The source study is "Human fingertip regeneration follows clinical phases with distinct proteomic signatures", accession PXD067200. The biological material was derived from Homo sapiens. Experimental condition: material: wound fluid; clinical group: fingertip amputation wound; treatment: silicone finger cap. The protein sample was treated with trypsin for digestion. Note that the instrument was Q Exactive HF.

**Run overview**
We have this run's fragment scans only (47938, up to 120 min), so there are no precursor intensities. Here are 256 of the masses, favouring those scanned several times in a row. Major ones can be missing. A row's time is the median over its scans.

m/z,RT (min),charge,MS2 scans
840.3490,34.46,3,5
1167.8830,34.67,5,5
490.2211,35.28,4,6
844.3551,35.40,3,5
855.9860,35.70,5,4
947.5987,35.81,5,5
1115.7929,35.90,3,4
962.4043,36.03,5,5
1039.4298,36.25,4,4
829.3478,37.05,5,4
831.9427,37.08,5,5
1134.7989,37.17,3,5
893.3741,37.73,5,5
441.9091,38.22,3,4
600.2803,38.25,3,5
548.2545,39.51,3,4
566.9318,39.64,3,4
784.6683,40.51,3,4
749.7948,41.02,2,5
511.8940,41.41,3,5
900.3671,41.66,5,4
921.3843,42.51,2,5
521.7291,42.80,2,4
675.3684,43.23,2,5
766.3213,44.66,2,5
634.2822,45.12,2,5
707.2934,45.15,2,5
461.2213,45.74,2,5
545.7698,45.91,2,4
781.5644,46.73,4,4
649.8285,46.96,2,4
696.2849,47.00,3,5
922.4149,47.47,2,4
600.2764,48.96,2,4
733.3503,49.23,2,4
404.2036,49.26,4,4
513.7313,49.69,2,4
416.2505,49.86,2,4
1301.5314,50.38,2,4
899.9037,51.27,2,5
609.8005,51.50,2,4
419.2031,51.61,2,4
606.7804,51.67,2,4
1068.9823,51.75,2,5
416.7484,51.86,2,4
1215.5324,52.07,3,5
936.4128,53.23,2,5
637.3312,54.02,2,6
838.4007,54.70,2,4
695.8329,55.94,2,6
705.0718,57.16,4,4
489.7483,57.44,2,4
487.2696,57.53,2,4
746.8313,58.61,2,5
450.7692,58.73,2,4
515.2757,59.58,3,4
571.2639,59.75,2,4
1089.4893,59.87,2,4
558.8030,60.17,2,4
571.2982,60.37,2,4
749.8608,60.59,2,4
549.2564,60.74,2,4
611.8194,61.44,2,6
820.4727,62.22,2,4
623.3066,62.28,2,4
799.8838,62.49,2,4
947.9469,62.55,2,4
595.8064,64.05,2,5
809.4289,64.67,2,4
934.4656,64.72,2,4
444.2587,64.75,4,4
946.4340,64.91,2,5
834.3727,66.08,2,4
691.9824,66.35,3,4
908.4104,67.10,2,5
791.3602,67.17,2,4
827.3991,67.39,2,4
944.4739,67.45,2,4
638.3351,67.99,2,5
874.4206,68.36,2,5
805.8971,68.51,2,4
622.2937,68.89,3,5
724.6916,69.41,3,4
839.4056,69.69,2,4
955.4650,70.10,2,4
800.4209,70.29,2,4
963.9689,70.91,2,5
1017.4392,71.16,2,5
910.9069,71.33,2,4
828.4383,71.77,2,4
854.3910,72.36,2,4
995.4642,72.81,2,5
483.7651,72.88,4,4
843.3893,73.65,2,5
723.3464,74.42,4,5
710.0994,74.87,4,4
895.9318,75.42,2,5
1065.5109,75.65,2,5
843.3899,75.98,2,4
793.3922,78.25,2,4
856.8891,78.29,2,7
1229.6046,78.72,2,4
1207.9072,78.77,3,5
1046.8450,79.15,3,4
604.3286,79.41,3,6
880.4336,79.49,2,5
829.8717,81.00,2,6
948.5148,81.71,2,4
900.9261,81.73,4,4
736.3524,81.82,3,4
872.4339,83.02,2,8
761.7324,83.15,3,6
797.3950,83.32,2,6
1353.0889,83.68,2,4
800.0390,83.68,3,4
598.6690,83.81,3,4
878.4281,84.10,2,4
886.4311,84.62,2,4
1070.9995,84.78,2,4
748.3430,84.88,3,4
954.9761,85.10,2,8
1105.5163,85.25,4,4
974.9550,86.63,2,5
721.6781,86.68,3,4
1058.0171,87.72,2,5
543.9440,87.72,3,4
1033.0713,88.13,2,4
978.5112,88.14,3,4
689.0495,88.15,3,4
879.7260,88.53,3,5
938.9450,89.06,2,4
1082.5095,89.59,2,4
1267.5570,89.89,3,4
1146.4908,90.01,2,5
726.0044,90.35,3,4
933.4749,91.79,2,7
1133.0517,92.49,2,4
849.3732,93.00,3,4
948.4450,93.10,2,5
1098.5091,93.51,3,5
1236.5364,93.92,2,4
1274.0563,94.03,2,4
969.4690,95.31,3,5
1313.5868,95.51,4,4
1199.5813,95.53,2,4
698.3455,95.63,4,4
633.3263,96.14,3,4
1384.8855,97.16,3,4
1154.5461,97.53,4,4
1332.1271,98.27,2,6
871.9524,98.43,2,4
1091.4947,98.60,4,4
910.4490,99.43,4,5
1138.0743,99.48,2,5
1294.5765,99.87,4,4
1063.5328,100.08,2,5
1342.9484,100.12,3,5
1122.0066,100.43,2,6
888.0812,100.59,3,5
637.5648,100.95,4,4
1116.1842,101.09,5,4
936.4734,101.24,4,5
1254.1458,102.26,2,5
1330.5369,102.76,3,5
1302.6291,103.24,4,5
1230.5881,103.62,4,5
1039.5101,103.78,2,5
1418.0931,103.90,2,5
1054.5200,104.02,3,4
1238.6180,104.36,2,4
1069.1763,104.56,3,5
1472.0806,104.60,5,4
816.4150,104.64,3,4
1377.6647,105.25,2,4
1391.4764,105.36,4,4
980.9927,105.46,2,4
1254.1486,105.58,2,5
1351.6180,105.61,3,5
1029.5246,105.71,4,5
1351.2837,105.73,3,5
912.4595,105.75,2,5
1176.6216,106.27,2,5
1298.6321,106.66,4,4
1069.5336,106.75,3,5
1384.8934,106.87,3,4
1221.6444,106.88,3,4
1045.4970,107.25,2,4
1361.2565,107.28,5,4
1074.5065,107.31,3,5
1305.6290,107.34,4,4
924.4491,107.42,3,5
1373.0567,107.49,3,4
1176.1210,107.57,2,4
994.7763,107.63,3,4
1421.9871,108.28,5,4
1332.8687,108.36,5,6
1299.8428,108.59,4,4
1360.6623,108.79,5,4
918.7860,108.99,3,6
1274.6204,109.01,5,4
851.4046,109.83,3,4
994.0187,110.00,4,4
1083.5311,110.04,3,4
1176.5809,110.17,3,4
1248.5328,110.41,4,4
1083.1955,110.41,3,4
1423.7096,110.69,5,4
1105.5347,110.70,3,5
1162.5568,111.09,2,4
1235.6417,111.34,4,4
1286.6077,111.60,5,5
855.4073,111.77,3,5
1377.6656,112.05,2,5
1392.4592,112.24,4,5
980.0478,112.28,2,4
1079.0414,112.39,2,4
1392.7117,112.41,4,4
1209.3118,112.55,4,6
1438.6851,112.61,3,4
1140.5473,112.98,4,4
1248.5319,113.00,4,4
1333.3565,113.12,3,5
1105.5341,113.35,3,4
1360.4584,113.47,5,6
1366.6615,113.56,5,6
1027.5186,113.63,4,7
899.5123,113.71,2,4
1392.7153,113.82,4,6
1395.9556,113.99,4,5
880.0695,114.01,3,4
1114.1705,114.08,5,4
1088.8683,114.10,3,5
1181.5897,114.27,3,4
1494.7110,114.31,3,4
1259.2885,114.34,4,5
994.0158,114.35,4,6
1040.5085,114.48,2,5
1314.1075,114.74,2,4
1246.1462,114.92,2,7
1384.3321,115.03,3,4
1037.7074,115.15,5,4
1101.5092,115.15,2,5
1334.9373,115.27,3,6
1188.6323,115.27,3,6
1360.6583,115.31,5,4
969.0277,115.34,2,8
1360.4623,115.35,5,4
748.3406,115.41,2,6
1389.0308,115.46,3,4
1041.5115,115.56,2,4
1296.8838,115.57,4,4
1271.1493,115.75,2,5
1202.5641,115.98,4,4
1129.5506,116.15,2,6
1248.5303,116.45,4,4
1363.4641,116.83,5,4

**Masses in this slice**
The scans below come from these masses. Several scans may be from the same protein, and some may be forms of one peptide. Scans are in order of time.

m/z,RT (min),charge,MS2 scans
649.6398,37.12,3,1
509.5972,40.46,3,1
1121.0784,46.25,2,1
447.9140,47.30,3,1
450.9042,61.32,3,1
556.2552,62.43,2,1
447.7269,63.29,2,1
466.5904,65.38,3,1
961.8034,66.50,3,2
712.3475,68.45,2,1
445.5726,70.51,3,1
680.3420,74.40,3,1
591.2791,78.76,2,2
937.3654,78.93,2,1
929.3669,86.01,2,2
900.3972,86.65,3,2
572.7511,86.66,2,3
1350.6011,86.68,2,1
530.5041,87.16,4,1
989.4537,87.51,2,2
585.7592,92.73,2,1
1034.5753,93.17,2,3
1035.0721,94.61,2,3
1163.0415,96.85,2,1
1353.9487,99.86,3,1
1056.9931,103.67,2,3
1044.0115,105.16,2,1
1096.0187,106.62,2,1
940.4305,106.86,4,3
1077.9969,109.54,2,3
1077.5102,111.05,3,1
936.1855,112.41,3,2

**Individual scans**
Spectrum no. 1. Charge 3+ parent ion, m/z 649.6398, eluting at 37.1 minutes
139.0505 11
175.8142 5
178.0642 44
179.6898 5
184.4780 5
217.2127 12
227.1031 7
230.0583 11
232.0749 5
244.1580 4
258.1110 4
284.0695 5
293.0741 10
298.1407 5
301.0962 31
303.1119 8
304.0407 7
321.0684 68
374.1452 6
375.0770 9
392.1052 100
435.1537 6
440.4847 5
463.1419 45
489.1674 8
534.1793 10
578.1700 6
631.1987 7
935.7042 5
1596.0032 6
Fragment matches: none made
Suggested sequence: unassigned

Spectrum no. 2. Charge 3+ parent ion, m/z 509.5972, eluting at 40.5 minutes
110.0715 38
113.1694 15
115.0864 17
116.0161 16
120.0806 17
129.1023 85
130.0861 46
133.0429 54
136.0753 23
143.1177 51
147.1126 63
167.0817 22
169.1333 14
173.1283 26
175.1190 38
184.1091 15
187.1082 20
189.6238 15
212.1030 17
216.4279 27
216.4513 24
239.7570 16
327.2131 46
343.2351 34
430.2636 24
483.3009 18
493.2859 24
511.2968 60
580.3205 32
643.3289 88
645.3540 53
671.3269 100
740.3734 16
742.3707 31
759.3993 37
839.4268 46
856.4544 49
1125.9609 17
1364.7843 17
Fragment matches:
y1-18: 129.1023
y1-17: 130.0861
imm C(cam): 133.0429
a2: 143.1177
y1: 147.1126
PN-28 internal: 184.1091
PN internal: 212.1030
b3: 327.2131
y3: 343.2351
y4: 430.2636
a5: 483.3009
b5-18: 493.2859
b5: 511.2968
a6: 643.3289
y6: 645.3540
b6: 671.3269
y7-17: 742.3707
y7: 759.3993
y8-17: 839.4268
y8: 856.4544
Suggested sequence: GLRPSC[+57.0215]PNSQSPVK
Assignment confidence: 99%
Protein: von Willebrand factor (VWF, P04275)

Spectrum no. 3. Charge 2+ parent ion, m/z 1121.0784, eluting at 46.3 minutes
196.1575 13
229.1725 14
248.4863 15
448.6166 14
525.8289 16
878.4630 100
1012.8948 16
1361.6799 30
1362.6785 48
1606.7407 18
Fragment matches: none made
Suggested sequence: no reliable match

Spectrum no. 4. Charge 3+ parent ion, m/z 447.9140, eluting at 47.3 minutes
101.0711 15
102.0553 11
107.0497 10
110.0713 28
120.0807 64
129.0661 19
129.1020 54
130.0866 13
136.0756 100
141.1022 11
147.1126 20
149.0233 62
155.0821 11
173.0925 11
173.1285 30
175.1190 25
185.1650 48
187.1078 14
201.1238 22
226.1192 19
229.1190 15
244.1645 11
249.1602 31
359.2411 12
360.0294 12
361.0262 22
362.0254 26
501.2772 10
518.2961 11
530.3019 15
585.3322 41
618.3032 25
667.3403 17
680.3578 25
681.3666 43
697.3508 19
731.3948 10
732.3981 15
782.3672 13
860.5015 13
Fragment matches:
a1: 101.0711
imm E: 102.0553
imm F: 120.0807
y1: 175.1190
y3: 359.2411
y5: 585.3322
y6: 732.3981
y7: 860.5015
Suggested sequence: QQPQKFPEALR
Assignment confidence: 98%
Protein: Integrin alpha-M (ITGAM, P11215)

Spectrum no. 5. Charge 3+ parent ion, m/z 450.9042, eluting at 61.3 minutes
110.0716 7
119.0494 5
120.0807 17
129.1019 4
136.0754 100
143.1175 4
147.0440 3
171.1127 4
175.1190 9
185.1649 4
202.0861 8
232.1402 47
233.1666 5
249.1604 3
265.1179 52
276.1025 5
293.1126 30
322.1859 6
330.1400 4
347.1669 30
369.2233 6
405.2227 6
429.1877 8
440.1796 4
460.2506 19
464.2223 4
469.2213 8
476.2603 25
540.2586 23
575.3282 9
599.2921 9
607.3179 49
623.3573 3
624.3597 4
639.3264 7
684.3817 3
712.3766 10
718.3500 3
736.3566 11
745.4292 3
Fragment matches:
imm H: 110.0716
imm F: 120.0807
imm Y: 136.0754
y1: 175.1190
y2: 322.1859
y7^2: 405.2227
b3: 429.1877
y3: 469.2213
y4-64: 476.2603
y4: 540.2586
y5-64: 575.3282
b5: 599.2921
y5: 639.3264
a6: 684.3817
b6: 712.3766
y7-64: 745.4292
Suggested sequence: YQHIGLVAM[+15.9949]FR
Assignment confidence: 99%
Protein: Integrin alpha-M (ITGAM, P11215)

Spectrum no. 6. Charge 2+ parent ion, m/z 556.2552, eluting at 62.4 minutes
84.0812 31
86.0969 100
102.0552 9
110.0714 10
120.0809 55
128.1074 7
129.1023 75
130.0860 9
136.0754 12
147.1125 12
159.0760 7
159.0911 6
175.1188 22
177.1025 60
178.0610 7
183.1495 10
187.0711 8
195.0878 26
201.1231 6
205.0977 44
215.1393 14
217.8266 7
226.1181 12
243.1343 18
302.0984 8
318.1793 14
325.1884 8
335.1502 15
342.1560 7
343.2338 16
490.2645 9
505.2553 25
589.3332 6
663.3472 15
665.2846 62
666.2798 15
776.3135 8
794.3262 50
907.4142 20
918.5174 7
Fragment matches:
imm L/I: 86.0969
imm E: 102.0552
imm F: 120.0809
y1: 175.1188
a2: 177.1025
b2: 205.0977
LE-28 internal: 215.1393
LE internal: 243.1343
b3: 318.1793
y2: 335.1502
y4: 505.2553
y5: 665.2846
y6-18: 776.3135
y6: 794.3262
y7: 907.4142
Suggested sequence: GFLEC[+57.0215]GIC[+57.0215]R
Assignment confidence: 99%
Protein: Integrin beta-2 (ITGB2, P05107)

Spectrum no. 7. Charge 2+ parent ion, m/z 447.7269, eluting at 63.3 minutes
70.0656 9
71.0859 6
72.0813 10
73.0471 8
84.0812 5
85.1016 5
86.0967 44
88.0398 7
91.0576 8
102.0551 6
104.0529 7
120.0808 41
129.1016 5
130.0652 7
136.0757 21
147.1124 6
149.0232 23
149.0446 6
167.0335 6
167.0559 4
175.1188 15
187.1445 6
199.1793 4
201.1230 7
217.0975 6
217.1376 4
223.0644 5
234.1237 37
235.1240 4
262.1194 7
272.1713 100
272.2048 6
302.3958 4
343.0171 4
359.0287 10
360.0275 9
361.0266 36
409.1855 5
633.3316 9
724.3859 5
Fragment matches:
imm P: 70.0656
imm V: 72.0813
imm D: 88.0398
imm F: 120.0808
y1: 175.1188
a3: 234.1237
y4-17^2: 235.1240
b3: 262.1194
y2: 272.1713
b4: 409.1855
y5: 633.3316
Suggested sequence: GFGFVDPR
Assignment confidence: 95%
Protein: Isoform SRP40-4 of Serine/arginine-rich splicing factor 5 (SRSF5, Q13243-3)

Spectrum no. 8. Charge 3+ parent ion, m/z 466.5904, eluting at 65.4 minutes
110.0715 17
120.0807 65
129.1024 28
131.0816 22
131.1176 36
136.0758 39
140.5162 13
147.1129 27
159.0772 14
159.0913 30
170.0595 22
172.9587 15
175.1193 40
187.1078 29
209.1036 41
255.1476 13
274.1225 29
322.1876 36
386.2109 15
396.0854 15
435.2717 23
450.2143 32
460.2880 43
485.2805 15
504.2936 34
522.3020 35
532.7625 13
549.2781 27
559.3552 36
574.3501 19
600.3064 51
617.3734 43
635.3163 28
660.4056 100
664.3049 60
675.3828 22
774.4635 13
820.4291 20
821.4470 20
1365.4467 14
Fragment matches:
imm H: 110.0715
y1: 175.1193
b2: 209.1036
b3: 322.1876
b4: 435.2717
y3: 450.2143
y4-64: 485.2805
b5-18: 504.2936
b5: 522.3020
y4: 549.2781
y5-64: 600.3064
b6-18: 617.3734
y5: 664.3049
Suggested sequence: AHLLSLVDVM[+15.9949]QR
Assignment confidence: 99%
Protein: von Willebrand factor (VWF, P04275)

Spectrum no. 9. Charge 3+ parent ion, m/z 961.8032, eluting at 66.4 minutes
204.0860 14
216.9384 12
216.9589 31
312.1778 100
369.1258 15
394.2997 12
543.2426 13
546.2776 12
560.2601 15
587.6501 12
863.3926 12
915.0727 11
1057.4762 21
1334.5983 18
Fragment matches:
y2: 312.1778
y7: 863.3926
y9: 1057.4762
y12: 1334.5983
Suggested sequence: NTWSILHTQGALVQGGYGHSSVYDHR
Assignment confidence: 60%
Close rivals: anything else, 40%
Protein: Attractin (ATRN, O75882), if the peptide is right

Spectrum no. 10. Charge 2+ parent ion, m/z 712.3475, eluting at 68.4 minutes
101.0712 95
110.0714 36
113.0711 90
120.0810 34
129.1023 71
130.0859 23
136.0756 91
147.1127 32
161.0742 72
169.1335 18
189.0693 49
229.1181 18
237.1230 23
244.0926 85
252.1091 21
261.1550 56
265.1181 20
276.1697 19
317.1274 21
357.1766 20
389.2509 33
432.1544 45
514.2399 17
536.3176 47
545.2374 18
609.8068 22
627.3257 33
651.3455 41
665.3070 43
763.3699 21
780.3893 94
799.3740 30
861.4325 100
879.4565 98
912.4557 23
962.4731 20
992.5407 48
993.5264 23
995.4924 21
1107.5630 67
Fragment matches:
imm Q: 101.0712
imm F: 120.0810
y1-18: 129.1023
y1-17: 130.0859
y1: 147.1127
a2: 161.0742
b2: 189.0693
DL internal: 229.1181
QD internal: 244.0926
y2: 261.1550
FK internal: 276.1697
b3: 317.1274
QDL internal: 357.1766
y3: 389.2509
b4: 432.1544
y4: 536.3176
b5: 545.2374
y10-17^2: 609.8068
y5: 651.3455
y6: 780.3893
y7: 879.4565
y8: 992.5407
y9: 1107.5630
Suggested sequence: GMQDLVEDFKNK
Assignment confidence: 99%
Protein: Keratin, type II cytoskeletal 6A (KRT6A, P02538) (or a close relative)

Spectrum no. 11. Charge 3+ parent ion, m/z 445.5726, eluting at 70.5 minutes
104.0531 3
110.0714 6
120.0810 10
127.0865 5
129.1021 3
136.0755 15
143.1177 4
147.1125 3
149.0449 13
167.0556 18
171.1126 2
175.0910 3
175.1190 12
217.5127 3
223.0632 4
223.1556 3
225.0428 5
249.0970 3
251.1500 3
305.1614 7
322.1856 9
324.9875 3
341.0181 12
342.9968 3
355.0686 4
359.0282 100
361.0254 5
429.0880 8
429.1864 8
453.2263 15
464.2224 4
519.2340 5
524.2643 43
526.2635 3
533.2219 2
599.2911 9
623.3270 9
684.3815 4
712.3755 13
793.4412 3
Relative to scan 5, the neutral mass is about 15.99 Da lighter. Shared peaks include that scan's b3, b5, b6, y1 and y2. Shifted by that mass: scan 5's y3 to 453.2263, y4 to 524.2643, y5 to 623.3270.
Fragment matches:
imm M: 104.0531
imm H: 110.0714
imm F: 120.0810
imm Y: 136.0755
IG-28 internal: 143.1177
IG internal: 171.1126
y1: 175.1190
HI-28 internal: 223.1556
HI internal: 251.1500
y2-17: 305.1614
y2: 322.1856
b3: 429.1864
y3: 453.2263
y4: 524.2643
b5: 599.2911
y5: 623.3270
a6: 684.3815
b6: 712.3755
y7: 793.4412
Suggested sequence: YQHIGLVAMFR
Assignment confidence: 99%
Protein: Integrin alpha-M (ITGAM, P11215)

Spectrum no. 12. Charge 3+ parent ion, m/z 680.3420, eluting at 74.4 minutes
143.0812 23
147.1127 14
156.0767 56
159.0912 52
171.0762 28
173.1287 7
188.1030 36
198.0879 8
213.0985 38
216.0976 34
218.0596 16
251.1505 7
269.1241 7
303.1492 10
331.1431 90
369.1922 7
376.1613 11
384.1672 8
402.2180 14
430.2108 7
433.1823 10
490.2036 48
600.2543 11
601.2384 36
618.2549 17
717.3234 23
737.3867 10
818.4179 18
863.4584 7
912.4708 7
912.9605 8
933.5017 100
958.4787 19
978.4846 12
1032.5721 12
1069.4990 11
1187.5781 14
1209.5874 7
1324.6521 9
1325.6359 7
Fragment matches:
y1: 156.0767
imm W: 159.0912
a2: 188.1030
b2-18: 198.0879
y2: 213.0985
b2: 216.0976
LH internal: 251.1505
y3: 376.1613
b3-18: 384.1672
y4: 433.1823
y5: 490.2036
y6-17: 601.2384
y6: 618.2549
y7: 717.3234
y17^2: 912.4708
y10: 958.4787
y11-17: 1069.4990
y12: 1187.5781
b11: 1209.5874
y13: 1324.6521
Suggested sequence: NTWSILHTQGALVQGGYGH
Assignment confidence: 99%
Protein: Attractin (ATRN, O75882)

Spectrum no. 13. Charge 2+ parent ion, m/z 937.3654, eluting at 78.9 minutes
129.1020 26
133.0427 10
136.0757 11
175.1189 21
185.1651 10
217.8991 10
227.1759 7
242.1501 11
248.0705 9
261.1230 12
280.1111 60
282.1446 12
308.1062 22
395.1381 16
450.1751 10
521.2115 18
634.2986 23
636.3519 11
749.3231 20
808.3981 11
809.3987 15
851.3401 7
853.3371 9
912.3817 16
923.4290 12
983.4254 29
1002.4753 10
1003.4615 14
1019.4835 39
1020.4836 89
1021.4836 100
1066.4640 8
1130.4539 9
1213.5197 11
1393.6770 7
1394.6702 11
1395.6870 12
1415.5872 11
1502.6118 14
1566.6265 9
Fragment matches:
a1: 133.0427
imm Y: 136.0757
y1: 175.1189
a2: 280.1111
b2: 308.1062
b3: 395.1381
y3: 450.1751
y4: 521.2115
y5: 634.2986
y6: 749.3231
y7: 912.3817
y8: 983.4254
y9-64: 1066.4640
y9: 1130.4539
y12-64: 1415.5872
y13-64: 1502.6118
y13: 1566.6265
Suggested sequence: C[+57.0215]FSSDFM[+15.9949]AYDIAC[+57.0215]DR
Assignment confidence: 99%
Protein: Attractin (ATRN, O75882)

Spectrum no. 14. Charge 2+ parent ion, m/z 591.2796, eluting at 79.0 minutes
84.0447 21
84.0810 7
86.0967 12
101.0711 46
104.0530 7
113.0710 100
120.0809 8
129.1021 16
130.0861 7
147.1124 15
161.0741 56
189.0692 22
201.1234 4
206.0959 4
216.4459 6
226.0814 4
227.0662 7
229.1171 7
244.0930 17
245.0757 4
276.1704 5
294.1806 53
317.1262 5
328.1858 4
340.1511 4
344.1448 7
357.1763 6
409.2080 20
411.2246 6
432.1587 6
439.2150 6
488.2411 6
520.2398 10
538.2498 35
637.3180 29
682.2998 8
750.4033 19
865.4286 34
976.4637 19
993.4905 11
Compared with scan 10, this peptide measures about 242.14 Da lighter. Shared peaks include scan 10's b2, b3, b4 and y1. Moved by the same mass: that scan's y4 to 294.1806 (y2 here), y5 to 409.2080 (y3 here), y6 to 538.2498 (y4 here), y7 to 637.3180 (y5 here), y8 to 750.4033 (y6 here).
Fragment matches:
imm E-18: 84.0447
imm K-17: 84.0810
imm L/I: 86.0967
imm Q: 101.0711
imm M: 104.0530
imm F: 120.0809
y1-18: 129.1021
y1-17: 130.0861
y1: 147.1124
a2: 161.0741
b2: 189.0692
DL-28 internal: 201.1234
ED-18 internal: 227.0662
DL internal: 229.1171
QD internal: 244.0930
ED internal: 245.0757
y2-18: 276.1704
y2: 294.1806
b3: 317.1262
DLV internal: 328.1858
VED internal: 344.1448
QDL internal: 357.1763
y3: 409.2080
b4: 432.1587
y8-18^2: 488.2411
y4-18: 520.2398
y4: 538.2498
y5: 637.3180
y6: 750.4033
y7: 865.4286
y8-17: 976.4637
y8: 993.4905
Suggested sequence: GMQDLVEDFK
Assignment confidence: 99%
Protein: Keratin, type II cytoskeletal 6A (KRT6A, P02538) (or a close relative)

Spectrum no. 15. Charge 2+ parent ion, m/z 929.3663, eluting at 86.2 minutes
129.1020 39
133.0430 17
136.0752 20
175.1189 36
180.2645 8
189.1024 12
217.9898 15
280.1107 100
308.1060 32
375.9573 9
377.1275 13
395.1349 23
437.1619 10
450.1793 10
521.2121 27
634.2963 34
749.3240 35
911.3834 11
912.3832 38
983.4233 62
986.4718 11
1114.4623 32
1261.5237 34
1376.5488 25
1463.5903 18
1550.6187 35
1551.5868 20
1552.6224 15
Against scan 13, this peptide measures about 16.00 Da lighter. The peaks in common include scan 13's b3, y1, y3, y4, y5, y6, y7 and y8. Shifted by that mass: scan 13's y9 to 1114.4623, y13 to 1550.6187.
Fragment matches:
a1: 133.0430
imm Y: 136.0752
y1: 175.1189
a2: 280.1107
b2: 308.1060
b3-18: 377.1275
b3: 395.1349
y3: 450.1793
y4: 521.2121
y5: 634.2963
y6: 749.3240
y7: 912.3832
y8: 983.4233
y9: 1114.4623
y10: 1261.5237
y11: 1376.5488
y12: 1463.5903
y13: 1550.6187
Suggested sequence: C[+57.0215]FSSDFMAYDIAC[+57.0215]DR
Assignment confidence: 99%
Protein: Attractin (ATRN, O75882)

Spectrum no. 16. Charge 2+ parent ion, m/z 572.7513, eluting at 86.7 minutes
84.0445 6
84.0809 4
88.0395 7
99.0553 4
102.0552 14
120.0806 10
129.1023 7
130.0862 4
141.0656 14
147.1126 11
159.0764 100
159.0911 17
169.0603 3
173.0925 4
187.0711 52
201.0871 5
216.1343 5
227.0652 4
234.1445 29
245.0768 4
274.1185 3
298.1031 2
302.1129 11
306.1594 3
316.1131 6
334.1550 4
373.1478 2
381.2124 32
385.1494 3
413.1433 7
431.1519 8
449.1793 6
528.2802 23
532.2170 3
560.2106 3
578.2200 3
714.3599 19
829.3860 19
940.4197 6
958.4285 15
Fragment matches:
imm E-18: 84.0445
imm K-17: 84.0809
a1: 88.0395
imm E: 102.0552
imm F: 120.0806
y1-18: 129.1023
y1-17: 130.0862
y1: 147.1126
a2: 159.0764
imm W: 159.0911
b2-18: 169.0603
AE-28 internal: 173.0925
b2: 187.0711
AE internal: 201.0871
y2-18: 216.1343
ED-18 internal: 227.0652
y2: 234.1445
ED internal: 245.0768
DW-28 internal: 274.1185
b3-18: 298.1031
DW internal: 302.1129
WF-28 internal: 306.1594
b3: 316.1131
WF internal: 334.1550
y3: 381.2124
EDW-18 internal: 413.1433
EDW internal: 431.1519
DWF internal: 449.1793
y4: 528.2802
EDWF internal: 578.2200
y5: 714.3599
y6: 829.3860
y7-18: 940.4197
y7: 958.4285
Suggested sequence: DAEDWFFSK
Assignment confidence: 99%
Protein: Keratin, type I cytoskeletal 17 (KRT17, Q04695) (or a close relative)

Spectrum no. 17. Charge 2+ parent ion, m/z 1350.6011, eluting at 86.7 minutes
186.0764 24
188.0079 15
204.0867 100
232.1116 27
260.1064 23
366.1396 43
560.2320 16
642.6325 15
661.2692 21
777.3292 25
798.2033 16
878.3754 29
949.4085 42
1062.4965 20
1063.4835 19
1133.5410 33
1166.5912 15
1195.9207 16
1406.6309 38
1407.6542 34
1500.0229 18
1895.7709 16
Fragment matches:
a2: 232.1116
b2: 260.1064
b4: 560.2320
b5: 661.2692
y6: 777.3292
y7: 878.3754
y8: 949.4085
y9: 1062.4965
y10: 1133.5410
y12: 1406.6309
Suggested sequence: C[+57.0215]VWNTGSSQC[+57.0215]ISWALATDEQEEK picked at isotope +1
Assignment confidence: 90%
Protein: Attractin (ATRN, O75882)

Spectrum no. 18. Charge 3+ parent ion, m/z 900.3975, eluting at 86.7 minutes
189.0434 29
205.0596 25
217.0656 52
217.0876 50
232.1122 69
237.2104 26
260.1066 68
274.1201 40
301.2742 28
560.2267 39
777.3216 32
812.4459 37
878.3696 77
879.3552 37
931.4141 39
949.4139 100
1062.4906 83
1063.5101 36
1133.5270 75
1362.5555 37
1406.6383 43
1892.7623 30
Fragment matches:
a2: 232.1122
b2: 260.1066
C[+57.0215]I internal: 274.1201
b4: 560.2267
y6: 777.3216
y7: 878.3696
y8: 949.4139
y9: 1062.4906
y10: 1133.5270
b12-18: 1362.5555
y12: 1406.6383
Suggested sequence: C[+57.0215]VWNTGSSQC[+57.0215]ISWALATDEQEEK
Assignment confidence: 90%
Protein: Attractin (ATRN, O75882)

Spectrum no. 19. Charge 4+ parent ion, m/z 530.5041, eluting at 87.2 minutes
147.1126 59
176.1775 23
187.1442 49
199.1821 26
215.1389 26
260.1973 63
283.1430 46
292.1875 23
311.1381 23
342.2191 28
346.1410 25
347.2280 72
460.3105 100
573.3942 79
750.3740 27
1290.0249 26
Fragment matches:
y1: 147.1126
y2: 260.1973
y3: 347.2280
y4: 460.3105
Suggested sequence: TFSSMTC[+57.0215]ASGANVSEQLSLK picked at isotope +1
Assignment confidence: 60%
Close rivals: anything else, 40%
Protein: Pregnancy zone protein (PZP, P20742), if the peptide is right

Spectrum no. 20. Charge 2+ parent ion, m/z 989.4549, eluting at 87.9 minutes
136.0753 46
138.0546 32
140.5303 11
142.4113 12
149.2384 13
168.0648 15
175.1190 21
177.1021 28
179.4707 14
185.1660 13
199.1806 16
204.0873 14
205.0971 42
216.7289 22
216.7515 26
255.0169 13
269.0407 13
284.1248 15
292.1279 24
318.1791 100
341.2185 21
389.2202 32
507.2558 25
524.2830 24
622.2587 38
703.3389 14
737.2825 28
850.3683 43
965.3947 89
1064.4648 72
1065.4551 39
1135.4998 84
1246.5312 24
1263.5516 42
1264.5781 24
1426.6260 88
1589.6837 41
Fragment matches:
imm Y: 136.0753
y1: 175.1190
a2: 177.1021
b2: 205.0971
YQ internal: 292.1279
b3: 318.1791
b4: 389.2202
y5: 622.2587
y6: 737.2825
y7: 850.3683
y8: 965.3947
y9: 1064.4648
y10: 1135.4998
y11-17: 1246.5312
y11: 1263.5516
y12: 1426.6260
y13: 1589.6837
Suggested sequence: GFLAYYQAVDLDEC[+57.0215]ASR
Assignment confidence: 99%
Protein: Complement C1r subcomponent (C1R, P00736)

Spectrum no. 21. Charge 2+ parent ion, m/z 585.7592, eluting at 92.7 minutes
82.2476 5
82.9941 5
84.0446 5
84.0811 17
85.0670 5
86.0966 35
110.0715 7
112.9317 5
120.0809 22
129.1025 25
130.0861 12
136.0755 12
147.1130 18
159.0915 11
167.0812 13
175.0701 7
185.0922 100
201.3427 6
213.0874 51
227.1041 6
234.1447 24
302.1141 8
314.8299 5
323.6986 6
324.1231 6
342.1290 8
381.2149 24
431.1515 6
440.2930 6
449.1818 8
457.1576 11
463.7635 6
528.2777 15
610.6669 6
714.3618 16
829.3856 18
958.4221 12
Compared with scan 16, the neutral mass is about 26.02 Da heavier. Shared peaks include scan 16's y1, y2, y3, y4, y5, y6 and y7. Shifted by that mass: that scan's b2 to 213.0874, b3 to 342.1290.
Fragment matches:
imm E-18: 84.0446
imm K-17: 84.0811
imm F: 120.0809
y1-18: 129.1025
y1-17: 130.0861
y1: 147.1130
imm W: 159.0915
a2: 185.0922
b2: 213.0874
y2: 234.1447
DW internal: 302.1141
b3-18: 324.1231
b3: 342.1290
y3: 381.2149
DWF internal: 449.1818
b4: 457.1576
y4: 528.2777
y5: 714.3618
y6: 829.3856
y7: 958.4221
Suggested sequence: [+26.0157]-DAEDWFFSK
Assignment confidence: 85%
Close rivals: anything else, 15%
Protein: Keratin, type I cytoskeletal 17 (KRT17, Q04695) (or a close relative)

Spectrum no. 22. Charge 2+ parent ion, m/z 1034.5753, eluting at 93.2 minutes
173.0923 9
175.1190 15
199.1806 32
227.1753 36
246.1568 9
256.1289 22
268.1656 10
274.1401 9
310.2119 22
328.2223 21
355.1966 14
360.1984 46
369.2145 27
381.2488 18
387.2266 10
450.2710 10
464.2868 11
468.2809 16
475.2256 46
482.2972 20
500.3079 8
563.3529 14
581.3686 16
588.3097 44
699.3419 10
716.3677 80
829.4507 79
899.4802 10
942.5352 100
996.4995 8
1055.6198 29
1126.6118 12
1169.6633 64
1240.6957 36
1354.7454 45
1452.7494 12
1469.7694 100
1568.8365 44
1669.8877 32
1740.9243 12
Fragment matches:
TA internal: 173.0923
y1: 175.1190
a2: 199.1806
b2: 227.1753
y2: 246.1568
TAT-18 internal: 256.1289
TAT internal: 274.1401
b3-18: 310.2119
b3: 328.2223
y3: 360.1984
b4-18: 381.2488
LTAT internal: 387.2266
y4: 475.2256
b5-18: 482.2972
b5: 500.3079
b6-18: 581.3686
y5: 588.3097
y6-17: 699.3419
y6: 716.3677
y7: 829.4507
b9: 899.4802
y8: 942.5352
b10-17: 996.4995
y9: 1055.6198
b11: 1126.6118
y10: 1169.6633
y11: 1240.6957
y12: 1354.7454
y13-17: 1452.7494
y13: 1469.7694
y14: 1568.8365
y15: 1669.8877
y16: 1740.9243
Suggested sequence: ILTATVDNANILLQIDNAR
Assignment confidence: 99%
Protein: Keratin, type I cytoskeletal 17 (KRT17, Q04695) (or a close relative)

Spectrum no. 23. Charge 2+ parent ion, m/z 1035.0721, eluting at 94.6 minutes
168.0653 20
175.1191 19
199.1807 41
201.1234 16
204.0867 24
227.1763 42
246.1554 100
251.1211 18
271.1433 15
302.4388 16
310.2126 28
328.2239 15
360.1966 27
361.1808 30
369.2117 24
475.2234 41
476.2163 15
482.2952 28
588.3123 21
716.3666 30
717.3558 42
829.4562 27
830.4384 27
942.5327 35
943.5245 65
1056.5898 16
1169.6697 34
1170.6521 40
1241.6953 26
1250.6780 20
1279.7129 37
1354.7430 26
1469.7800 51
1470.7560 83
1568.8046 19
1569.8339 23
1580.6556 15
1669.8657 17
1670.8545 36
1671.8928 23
Against scan 22, this peptide measures about 0.99 Da heavier. Shared peaks include scan 22's b2, b3, y1, y2, y3, y4 and y5. Moved by the same mass: that scan's y6 to 717.3558, y7 to 830.4384, y8 to 943.5245, y10 to 1170.6521, y11 to 1241.6953.
Fragment matches:
y1: 175.1191
a2: 199.1807
TV internal: 201.1234
b2: 227.1763
y2: 246.1554
b3-18: 310.2126
b3: 328.2239
y3: 360.1966
y4: 475.2234
b5-18: 482.2952
y5: 588.3123
y6: 717.3558
y7: 830.4384
y8: 943.5245
y10: 1170.6521
y11: 1241.6953
y13: 1470.7560
y14: 1569.8339
y15: 1670.8545
Suggested sequence: ILTATVDNANILLQ[+0.9840]IDNAR
Assignment confidence: 60%
Close rivals: ILTATVDNANILLQIDN[+0.9840]AR, 25%; anything else, 15%
The peaks do not settle the modification site.
Protein: Keratin, type I cytoskeletal 17 (KRT17, Q04695) (or a close relative)

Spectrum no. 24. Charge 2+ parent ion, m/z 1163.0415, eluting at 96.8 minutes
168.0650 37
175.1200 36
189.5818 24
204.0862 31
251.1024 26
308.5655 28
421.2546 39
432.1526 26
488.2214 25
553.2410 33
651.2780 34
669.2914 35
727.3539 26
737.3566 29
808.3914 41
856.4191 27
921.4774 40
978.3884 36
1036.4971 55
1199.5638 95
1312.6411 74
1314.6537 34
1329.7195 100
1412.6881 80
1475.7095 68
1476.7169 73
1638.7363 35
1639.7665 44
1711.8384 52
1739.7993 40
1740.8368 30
Fragment matches:
y1: 175.1200
b2: 251.1024
y3: 421.2546
b6-18: 669.2914
y7: 808.3914
y8: 921.4774
y9: 1036.4971
y10: 1199.5638
y11: 1312.6411
y12: 1475.7095
y12 13C: 1476.7169
y14: 1739.7993
Suggested sequence: YSYTATYYIYDLSNGEFVR
Assignment confidence: 99%
Protein: Prolyl endopeptidase FAP (FAP, Q12884)

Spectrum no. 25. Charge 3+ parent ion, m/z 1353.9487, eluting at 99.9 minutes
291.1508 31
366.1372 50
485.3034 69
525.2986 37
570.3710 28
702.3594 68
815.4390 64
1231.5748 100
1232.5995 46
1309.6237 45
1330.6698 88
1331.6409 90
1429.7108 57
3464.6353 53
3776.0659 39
Fragment matches:
y5: 485.3034
y7: 702.3594
y8: 815.4390
y11: 1231.5748
b12: 1309.6237
y12: 1330.6698
y13: 1429.7108
Suggested sequence: VEIWHGGSWGTVC[+57.0215]DDSWDLDDAQVVC[+57.0215]QQLGC[+57.0215]GPALK picked at isotope +1
Assignment confidence: 60%
Close rivals: anything else, 40%
Protein: Scavenger receptor cysteine-rich type 1 protein M130 (CD163, Q86VB7), if the peptide is right

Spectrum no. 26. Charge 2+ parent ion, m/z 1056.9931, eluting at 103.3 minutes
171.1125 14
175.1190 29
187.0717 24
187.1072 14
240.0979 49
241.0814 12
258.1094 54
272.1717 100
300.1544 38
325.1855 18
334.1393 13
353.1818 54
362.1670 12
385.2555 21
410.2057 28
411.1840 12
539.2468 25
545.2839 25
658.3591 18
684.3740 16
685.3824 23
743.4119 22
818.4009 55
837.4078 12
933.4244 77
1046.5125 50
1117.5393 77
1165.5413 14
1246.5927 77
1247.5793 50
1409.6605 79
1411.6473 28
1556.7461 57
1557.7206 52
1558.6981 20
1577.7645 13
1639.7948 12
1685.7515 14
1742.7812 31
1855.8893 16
Fragment matches:
LG internal: 171.1125
y1: 175.1190
GE internal: 187.0717
b2-18: 240.0979
b2-17: 241.0814
b2: 258.1094
y2: 272.1717
LGE internal: 300.1544
GEF internal: 334.1393
b3-18: 353.1818
y3: 385.2555
b4-18: 410.2057
b4-17: 411.1840
b5-18: 539.2468
y4: 545.2839
y5: 658.3591
y6: 818.4009
y7: 933.4244
y8: 1046.5125
y9: 1117.5393
y10: 1246.5927
y11: 1409.6605
y12: 1556.7461
y13: 1685.7515
y14: 1742.7812
y15: 1855.8893
Suggested sequence: EQLGEFYEALDC[+57.0215]LC[+57.0215]IPR
Assignment confidence: 99%
Protein: Alpha-1-acid glycoprotein 2 (ORM2, P19652)

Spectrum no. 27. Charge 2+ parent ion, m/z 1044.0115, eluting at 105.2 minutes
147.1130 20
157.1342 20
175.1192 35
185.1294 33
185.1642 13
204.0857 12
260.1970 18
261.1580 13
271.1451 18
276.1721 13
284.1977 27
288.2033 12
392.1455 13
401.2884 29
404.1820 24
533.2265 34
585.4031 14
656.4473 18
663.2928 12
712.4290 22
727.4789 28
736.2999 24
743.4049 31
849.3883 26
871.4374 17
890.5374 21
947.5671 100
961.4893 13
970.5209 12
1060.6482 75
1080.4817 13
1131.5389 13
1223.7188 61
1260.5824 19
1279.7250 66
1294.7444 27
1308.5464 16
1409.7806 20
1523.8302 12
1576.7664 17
Fragment matches:
AI-28 internal: 157.1342
y1: 175.1192
AI internal: 185.1294
y2: 288.2033
y3: 401.2884
y5: 585.4031
y6: 656.4473
y7: 727.4789
y8: 890.5374
y9: 947.5671
y10: 1060.6482
y11: 1223.7188
y12: 1294.7444
y13: 1409.7806
y14: 1523.8302
Suggested sequence: VDSDM[+15.9949]NDAYLGYAAAIILR
Assignment confidence: 99%
Protein: Integrin alpha-M (ITGAM, P11215)

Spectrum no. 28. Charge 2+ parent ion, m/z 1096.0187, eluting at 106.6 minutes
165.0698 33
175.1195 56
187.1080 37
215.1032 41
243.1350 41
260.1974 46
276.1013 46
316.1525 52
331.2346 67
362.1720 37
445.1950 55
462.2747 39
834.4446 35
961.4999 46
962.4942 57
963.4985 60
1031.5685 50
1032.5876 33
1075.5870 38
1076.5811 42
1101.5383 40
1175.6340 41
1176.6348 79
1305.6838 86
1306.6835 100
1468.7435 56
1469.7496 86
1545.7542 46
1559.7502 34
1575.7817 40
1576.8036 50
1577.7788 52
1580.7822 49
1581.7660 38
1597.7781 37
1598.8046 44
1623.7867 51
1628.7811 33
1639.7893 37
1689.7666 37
Fragment matches:
y1: 175.1195
b3: 316.1525
b4: 445.1950
y13-18: 1580.7822
y13-17: 1581.7660
y13: 1598.8046
Suggested sequence: SDLEM[+15.9949]QIESFTEELAYLR picked at isotope +1
Assignment confidence: 35%
Close rivals: anything else, 65%
Protein: Keratin, type I cytoskeletal 24 (KRT24, Q2M2I5) (or a close relative), if the peptide is right

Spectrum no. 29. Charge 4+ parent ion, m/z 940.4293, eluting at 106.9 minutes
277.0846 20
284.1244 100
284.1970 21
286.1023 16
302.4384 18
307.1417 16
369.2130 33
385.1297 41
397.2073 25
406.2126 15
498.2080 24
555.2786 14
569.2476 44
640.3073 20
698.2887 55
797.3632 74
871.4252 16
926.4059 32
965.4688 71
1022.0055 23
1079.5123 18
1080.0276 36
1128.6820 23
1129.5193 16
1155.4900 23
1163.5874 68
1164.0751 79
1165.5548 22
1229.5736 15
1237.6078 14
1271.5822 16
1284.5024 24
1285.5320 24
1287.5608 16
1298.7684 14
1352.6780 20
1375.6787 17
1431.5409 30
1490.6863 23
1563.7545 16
Fragment matches: none made
Suggested sequence: no peptide assigned

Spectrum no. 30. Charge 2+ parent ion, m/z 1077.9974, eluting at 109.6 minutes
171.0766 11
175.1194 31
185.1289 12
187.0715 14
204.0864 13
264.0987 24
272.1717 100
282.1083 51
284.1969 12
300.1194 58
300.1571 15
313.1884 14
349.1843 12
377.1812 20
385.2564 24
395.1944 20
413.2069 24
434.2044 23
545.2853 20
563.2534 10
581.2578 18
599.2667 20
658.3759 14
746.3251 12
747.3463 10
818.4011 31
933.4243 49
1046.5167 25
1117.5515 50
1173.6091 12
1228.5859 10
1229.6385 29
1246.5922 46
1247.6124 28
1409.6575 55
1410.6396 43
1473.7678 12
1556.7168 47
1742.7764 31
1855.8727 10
Relative to scan 26, the neutral mass is about 42.01 Da heavier. Recurring here: scan 26's y7, y8, y9, y10, y11, y12, y14 and y15. Moved by the same mass: scan 26's b2 to 300.1194.
Fragment matches:
y1: 175.1194
AL internal: 185.1289
GE internal: 187.0715
y2: 272.1717
b2-18: 282.1083
b2: 300.1194
LGE internal: 300.1571
y3: 385.2564
b3-18: 395.1944
b3: 413.2069
y4: 545.2853
b5-18: 581.2578
b5: 599.2667
y5: 658.3759
y6: 818.4011
y7: 933.4243
y8: 1046.5167
y9: 1117.5515
y10-18: 1228.5859
y10: 1246.5922
y11: 1409.6575
y12: 1556.7168
y14: 1742.7764
y15: 1855.8727
Suggested sequence: [+42.0106]-EQLGEFYEALDC[+57.0215]LC[+57.0215]IPR
Assignment confidence: 80%
Close rivals: anything else, 20%
Protein: Alpha-1-acid glycoprotein 2 (ORM2, P19652), if the peptide is right

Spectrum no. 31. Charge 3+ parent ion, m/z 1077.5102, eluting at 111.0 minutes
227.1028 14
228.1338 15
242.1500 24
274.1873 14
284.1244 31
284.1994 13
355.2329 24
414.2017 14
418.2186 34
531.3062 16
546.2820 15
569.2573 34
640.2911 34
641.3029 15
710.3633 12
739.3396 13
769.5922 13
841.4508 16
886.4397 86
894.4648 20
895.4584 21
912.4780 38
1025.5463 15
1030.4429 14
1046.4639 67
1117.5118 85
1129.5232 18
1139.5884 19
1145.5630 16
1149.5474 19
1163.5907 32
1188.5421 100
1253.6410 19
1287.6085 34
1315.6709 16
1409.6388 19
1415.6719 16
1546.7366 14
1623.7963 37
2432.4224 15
Fragment matches:
PE internal: 227.1028
NL internal: 228.1338
b2: 242.1500
DAP internal: 284.1244
b3: 355.2329
y3: 418.2186
y4: 531.3062
PEGGLD internal: 569.2573
b8: 841.4508
y7: 886.4397
b9-18: 894.4648
b9-17: 895.4584
b9: 912.4780
y8: 1046.4639
y9: 1117.5118
y10: 1188.5421
y11: 1287.6085
y12: 1415.6719
y13: 1546.7366
Suggested sequence: QLISGNLDAPEGGLDAMMQVAAC[+57.0215]PEEIGWR picked at isotope +2
Assignment confidence: 90%
Protein: Integrin beta-2 (ITGB2, P05107)

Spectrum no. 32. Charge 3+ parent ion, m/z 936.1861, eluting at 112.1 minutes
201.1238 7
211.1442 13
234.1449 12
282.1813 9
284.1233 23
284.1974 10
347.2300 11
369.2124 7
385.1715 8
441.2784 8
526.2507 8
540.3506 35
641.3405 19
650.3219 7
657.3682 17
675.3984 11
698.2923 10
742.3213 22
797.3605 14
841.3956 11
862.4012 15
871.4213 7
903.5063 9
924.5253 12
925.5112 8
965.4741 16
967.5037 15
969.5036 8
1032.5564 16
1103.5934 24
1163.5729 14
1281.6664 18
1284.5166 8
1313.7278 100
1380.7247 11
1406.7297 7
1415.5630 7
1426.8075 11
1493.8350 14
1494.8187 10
Fragment matches:
LS internal: 201.1238
LP internal: 211.1442
y2: 234.1449
PLA internal: 282.1813
y3: 347.2300
VPTA internal: 369.2124
PTAD internal: 385.1715
b4: 441.2784
PLAED internal: 526.2507
b5: 540.3506
b12^2: 641.3405
y12^2: 657.3682
y6: 675.3984
y8: 903.5063
b9: 924.5253
y9: 1032.5564
y10: 1103.5934
b12: 1281.6664
y12: 1313.7278
b13: 1380.7247
y13: 1426.8075
b14: 1493.8350
Suggested sequence: LAQKVPTADLEDVLPLAEDITNILSK
Assignment confidence: 90%
Protein: Vitamin D-binding protein (GC, P02774)

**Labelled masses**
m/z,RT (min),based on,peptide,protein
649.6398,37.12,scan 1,unassigned,-
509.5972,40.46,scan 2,GLRPSC[+57.0215]PNSQSPVK,VWF
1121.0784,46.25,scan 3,unassigned,-
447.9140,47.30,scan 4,QQPQKFPEALR,ITGAM
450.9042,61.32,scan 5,YQHIGLVAM[+15.9949]FR,ITGAM
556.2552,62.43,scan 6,GFLEC[+57.0215]GIC[+57.0215]R,ITGB2
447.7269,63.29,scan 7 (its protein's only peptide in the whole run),GFGFVDPR,SRSF5 (rests on one peptide)
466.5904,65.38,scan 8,AHLLSLVDVM[+15.9949]QR,VWF
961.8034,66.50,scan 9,NTWSILHTQGALVQGGYGHSSVYDHR (uncertain),"ATRN, if the peptide is right"
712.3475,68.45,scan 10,GMQDLVEDFKNK,KRT6A (or a close relative)
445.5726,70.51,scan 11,YQHIGLVAMFR,ITGAM
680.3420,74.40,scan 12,NTWSILHTQGALVQGGYGH,ATRN
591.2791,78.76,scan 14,GMQDLVEDFK,KRT6A (or a close relative)
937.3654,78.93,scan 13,C[+57.0215]FSSDFM[+15.9949]AYDIAC[+57.0215]DR,ATRN
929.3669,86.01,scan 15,C[+57.0215]FSSDFMAYDIAC[+57.0215]DR,ATRN
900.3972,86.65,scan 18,C[+57.0215]VWNTGSSQC[+57.0215]ISWALATDEQEEK,ATRN
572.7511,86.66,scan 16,DAEDWFFSK,KRT17 (or a close relative)
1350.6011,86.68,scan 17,C[+57.0215]VWNTGSSQC[+57.0215]ISWALATDEQEEK picked at isotope +1,ATRN
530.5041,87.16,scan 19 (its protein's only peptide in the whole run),TFSSMTC[+57.0215]ASGANVSEQLSLK picked at isotope +1 (uncertain),"PZP, if the peptide is right (rests on one peptide)"
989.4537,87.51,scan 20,GFLAYYQAVDLDEC[+57.0215]ASR,C1R
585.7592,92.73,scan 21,[+26.0157]-DAEDWFFSK,KRT17 (or a close relative)
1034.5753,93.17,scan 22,ILTATVDNANILLQIDNAR,KRT17 (or a close relative)
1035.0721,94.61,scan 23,ILTATVDNANILLQ[+0.9840]IDNAR (site uncertain),KRT17 (or a close relative)
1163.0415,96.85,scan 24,YSYTATYYIYDLSNGEFVR,FAP
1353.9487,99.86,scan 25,VEIWHGGSWGTVC[+57.0215]DDSWDLDDAQVVC[+57.0215]QQLGC[+57.0215]GPALK picked at isotope +1 (uncertain),"CD163, if the peptide is right"
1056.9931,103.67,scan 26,EQLGEFYEALDC[+57.0215]LC[+57.0215]IPR,ORM2
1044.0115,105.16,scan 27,VDSDM[+15.9949]NDAYLGYAAAIILR,ITGAM
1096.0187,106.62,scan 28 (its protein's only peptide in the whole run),SDLEM[+15.9949]QIESFTEELAYLR picked at isotope +1 (only a guess),"KRT24 (or a close relative), if the peptide is right (rests on one peptide)"
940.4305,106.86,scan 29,unassigned,-
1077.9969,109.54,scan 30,[+42.0106]-EQLGEFYEALDC[+57.0215]LC[+57.0215]IPR (uncertain),"ORM2, if the peptide is right"
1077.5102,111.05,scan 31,QLISGNLDAPEGGLDAMMQVAAC[+57.0215]PEEIGWR picked at isotope +2,ITGB2
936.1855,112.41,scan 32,LAQKVPTADLEDVLPLAEDITNILSK,GC

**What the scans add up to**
- Scans 2 and 8: 2 peptides of von Willebrand factor (VWF, P04275). These scans cover residues 1752-1763 and 1922-1935 of its 2813 residues.
- Scans 4, 5, 11 and 27: 3 peptides of Integrin alpha-M (ITGAM, P11215). These scans cover residues 132-142, 395-413 and 426-436 of its 1152 residues.
- Scans 6 and 31: 2 peptides of Integrin beta-2 (ITGB2, P05107). These scans cover residues 224-253 and 463-471 of its 769 residues.
- Scans 10 and 14: 2 peptides of Keratin, type II cytoskeletal 6A (KRT6A, P02538). These scans cover residues 241-252 of its 564 residues.
- Scans 12, 13, 15, 17 and 18: 3 peptides of Attractin (ATRN, O75882). These scans cover residues 485-503, 585-599 and 666-688 of its 1429 residues. Scan 9 may belong here too.
- Scans 16, 21, 22 and 23: 2 peptides of Keratin, type I cytoskeletal 17 (KRT17, Q04695). These scans cover residues 145-163 and 270-278 of its 432 residues.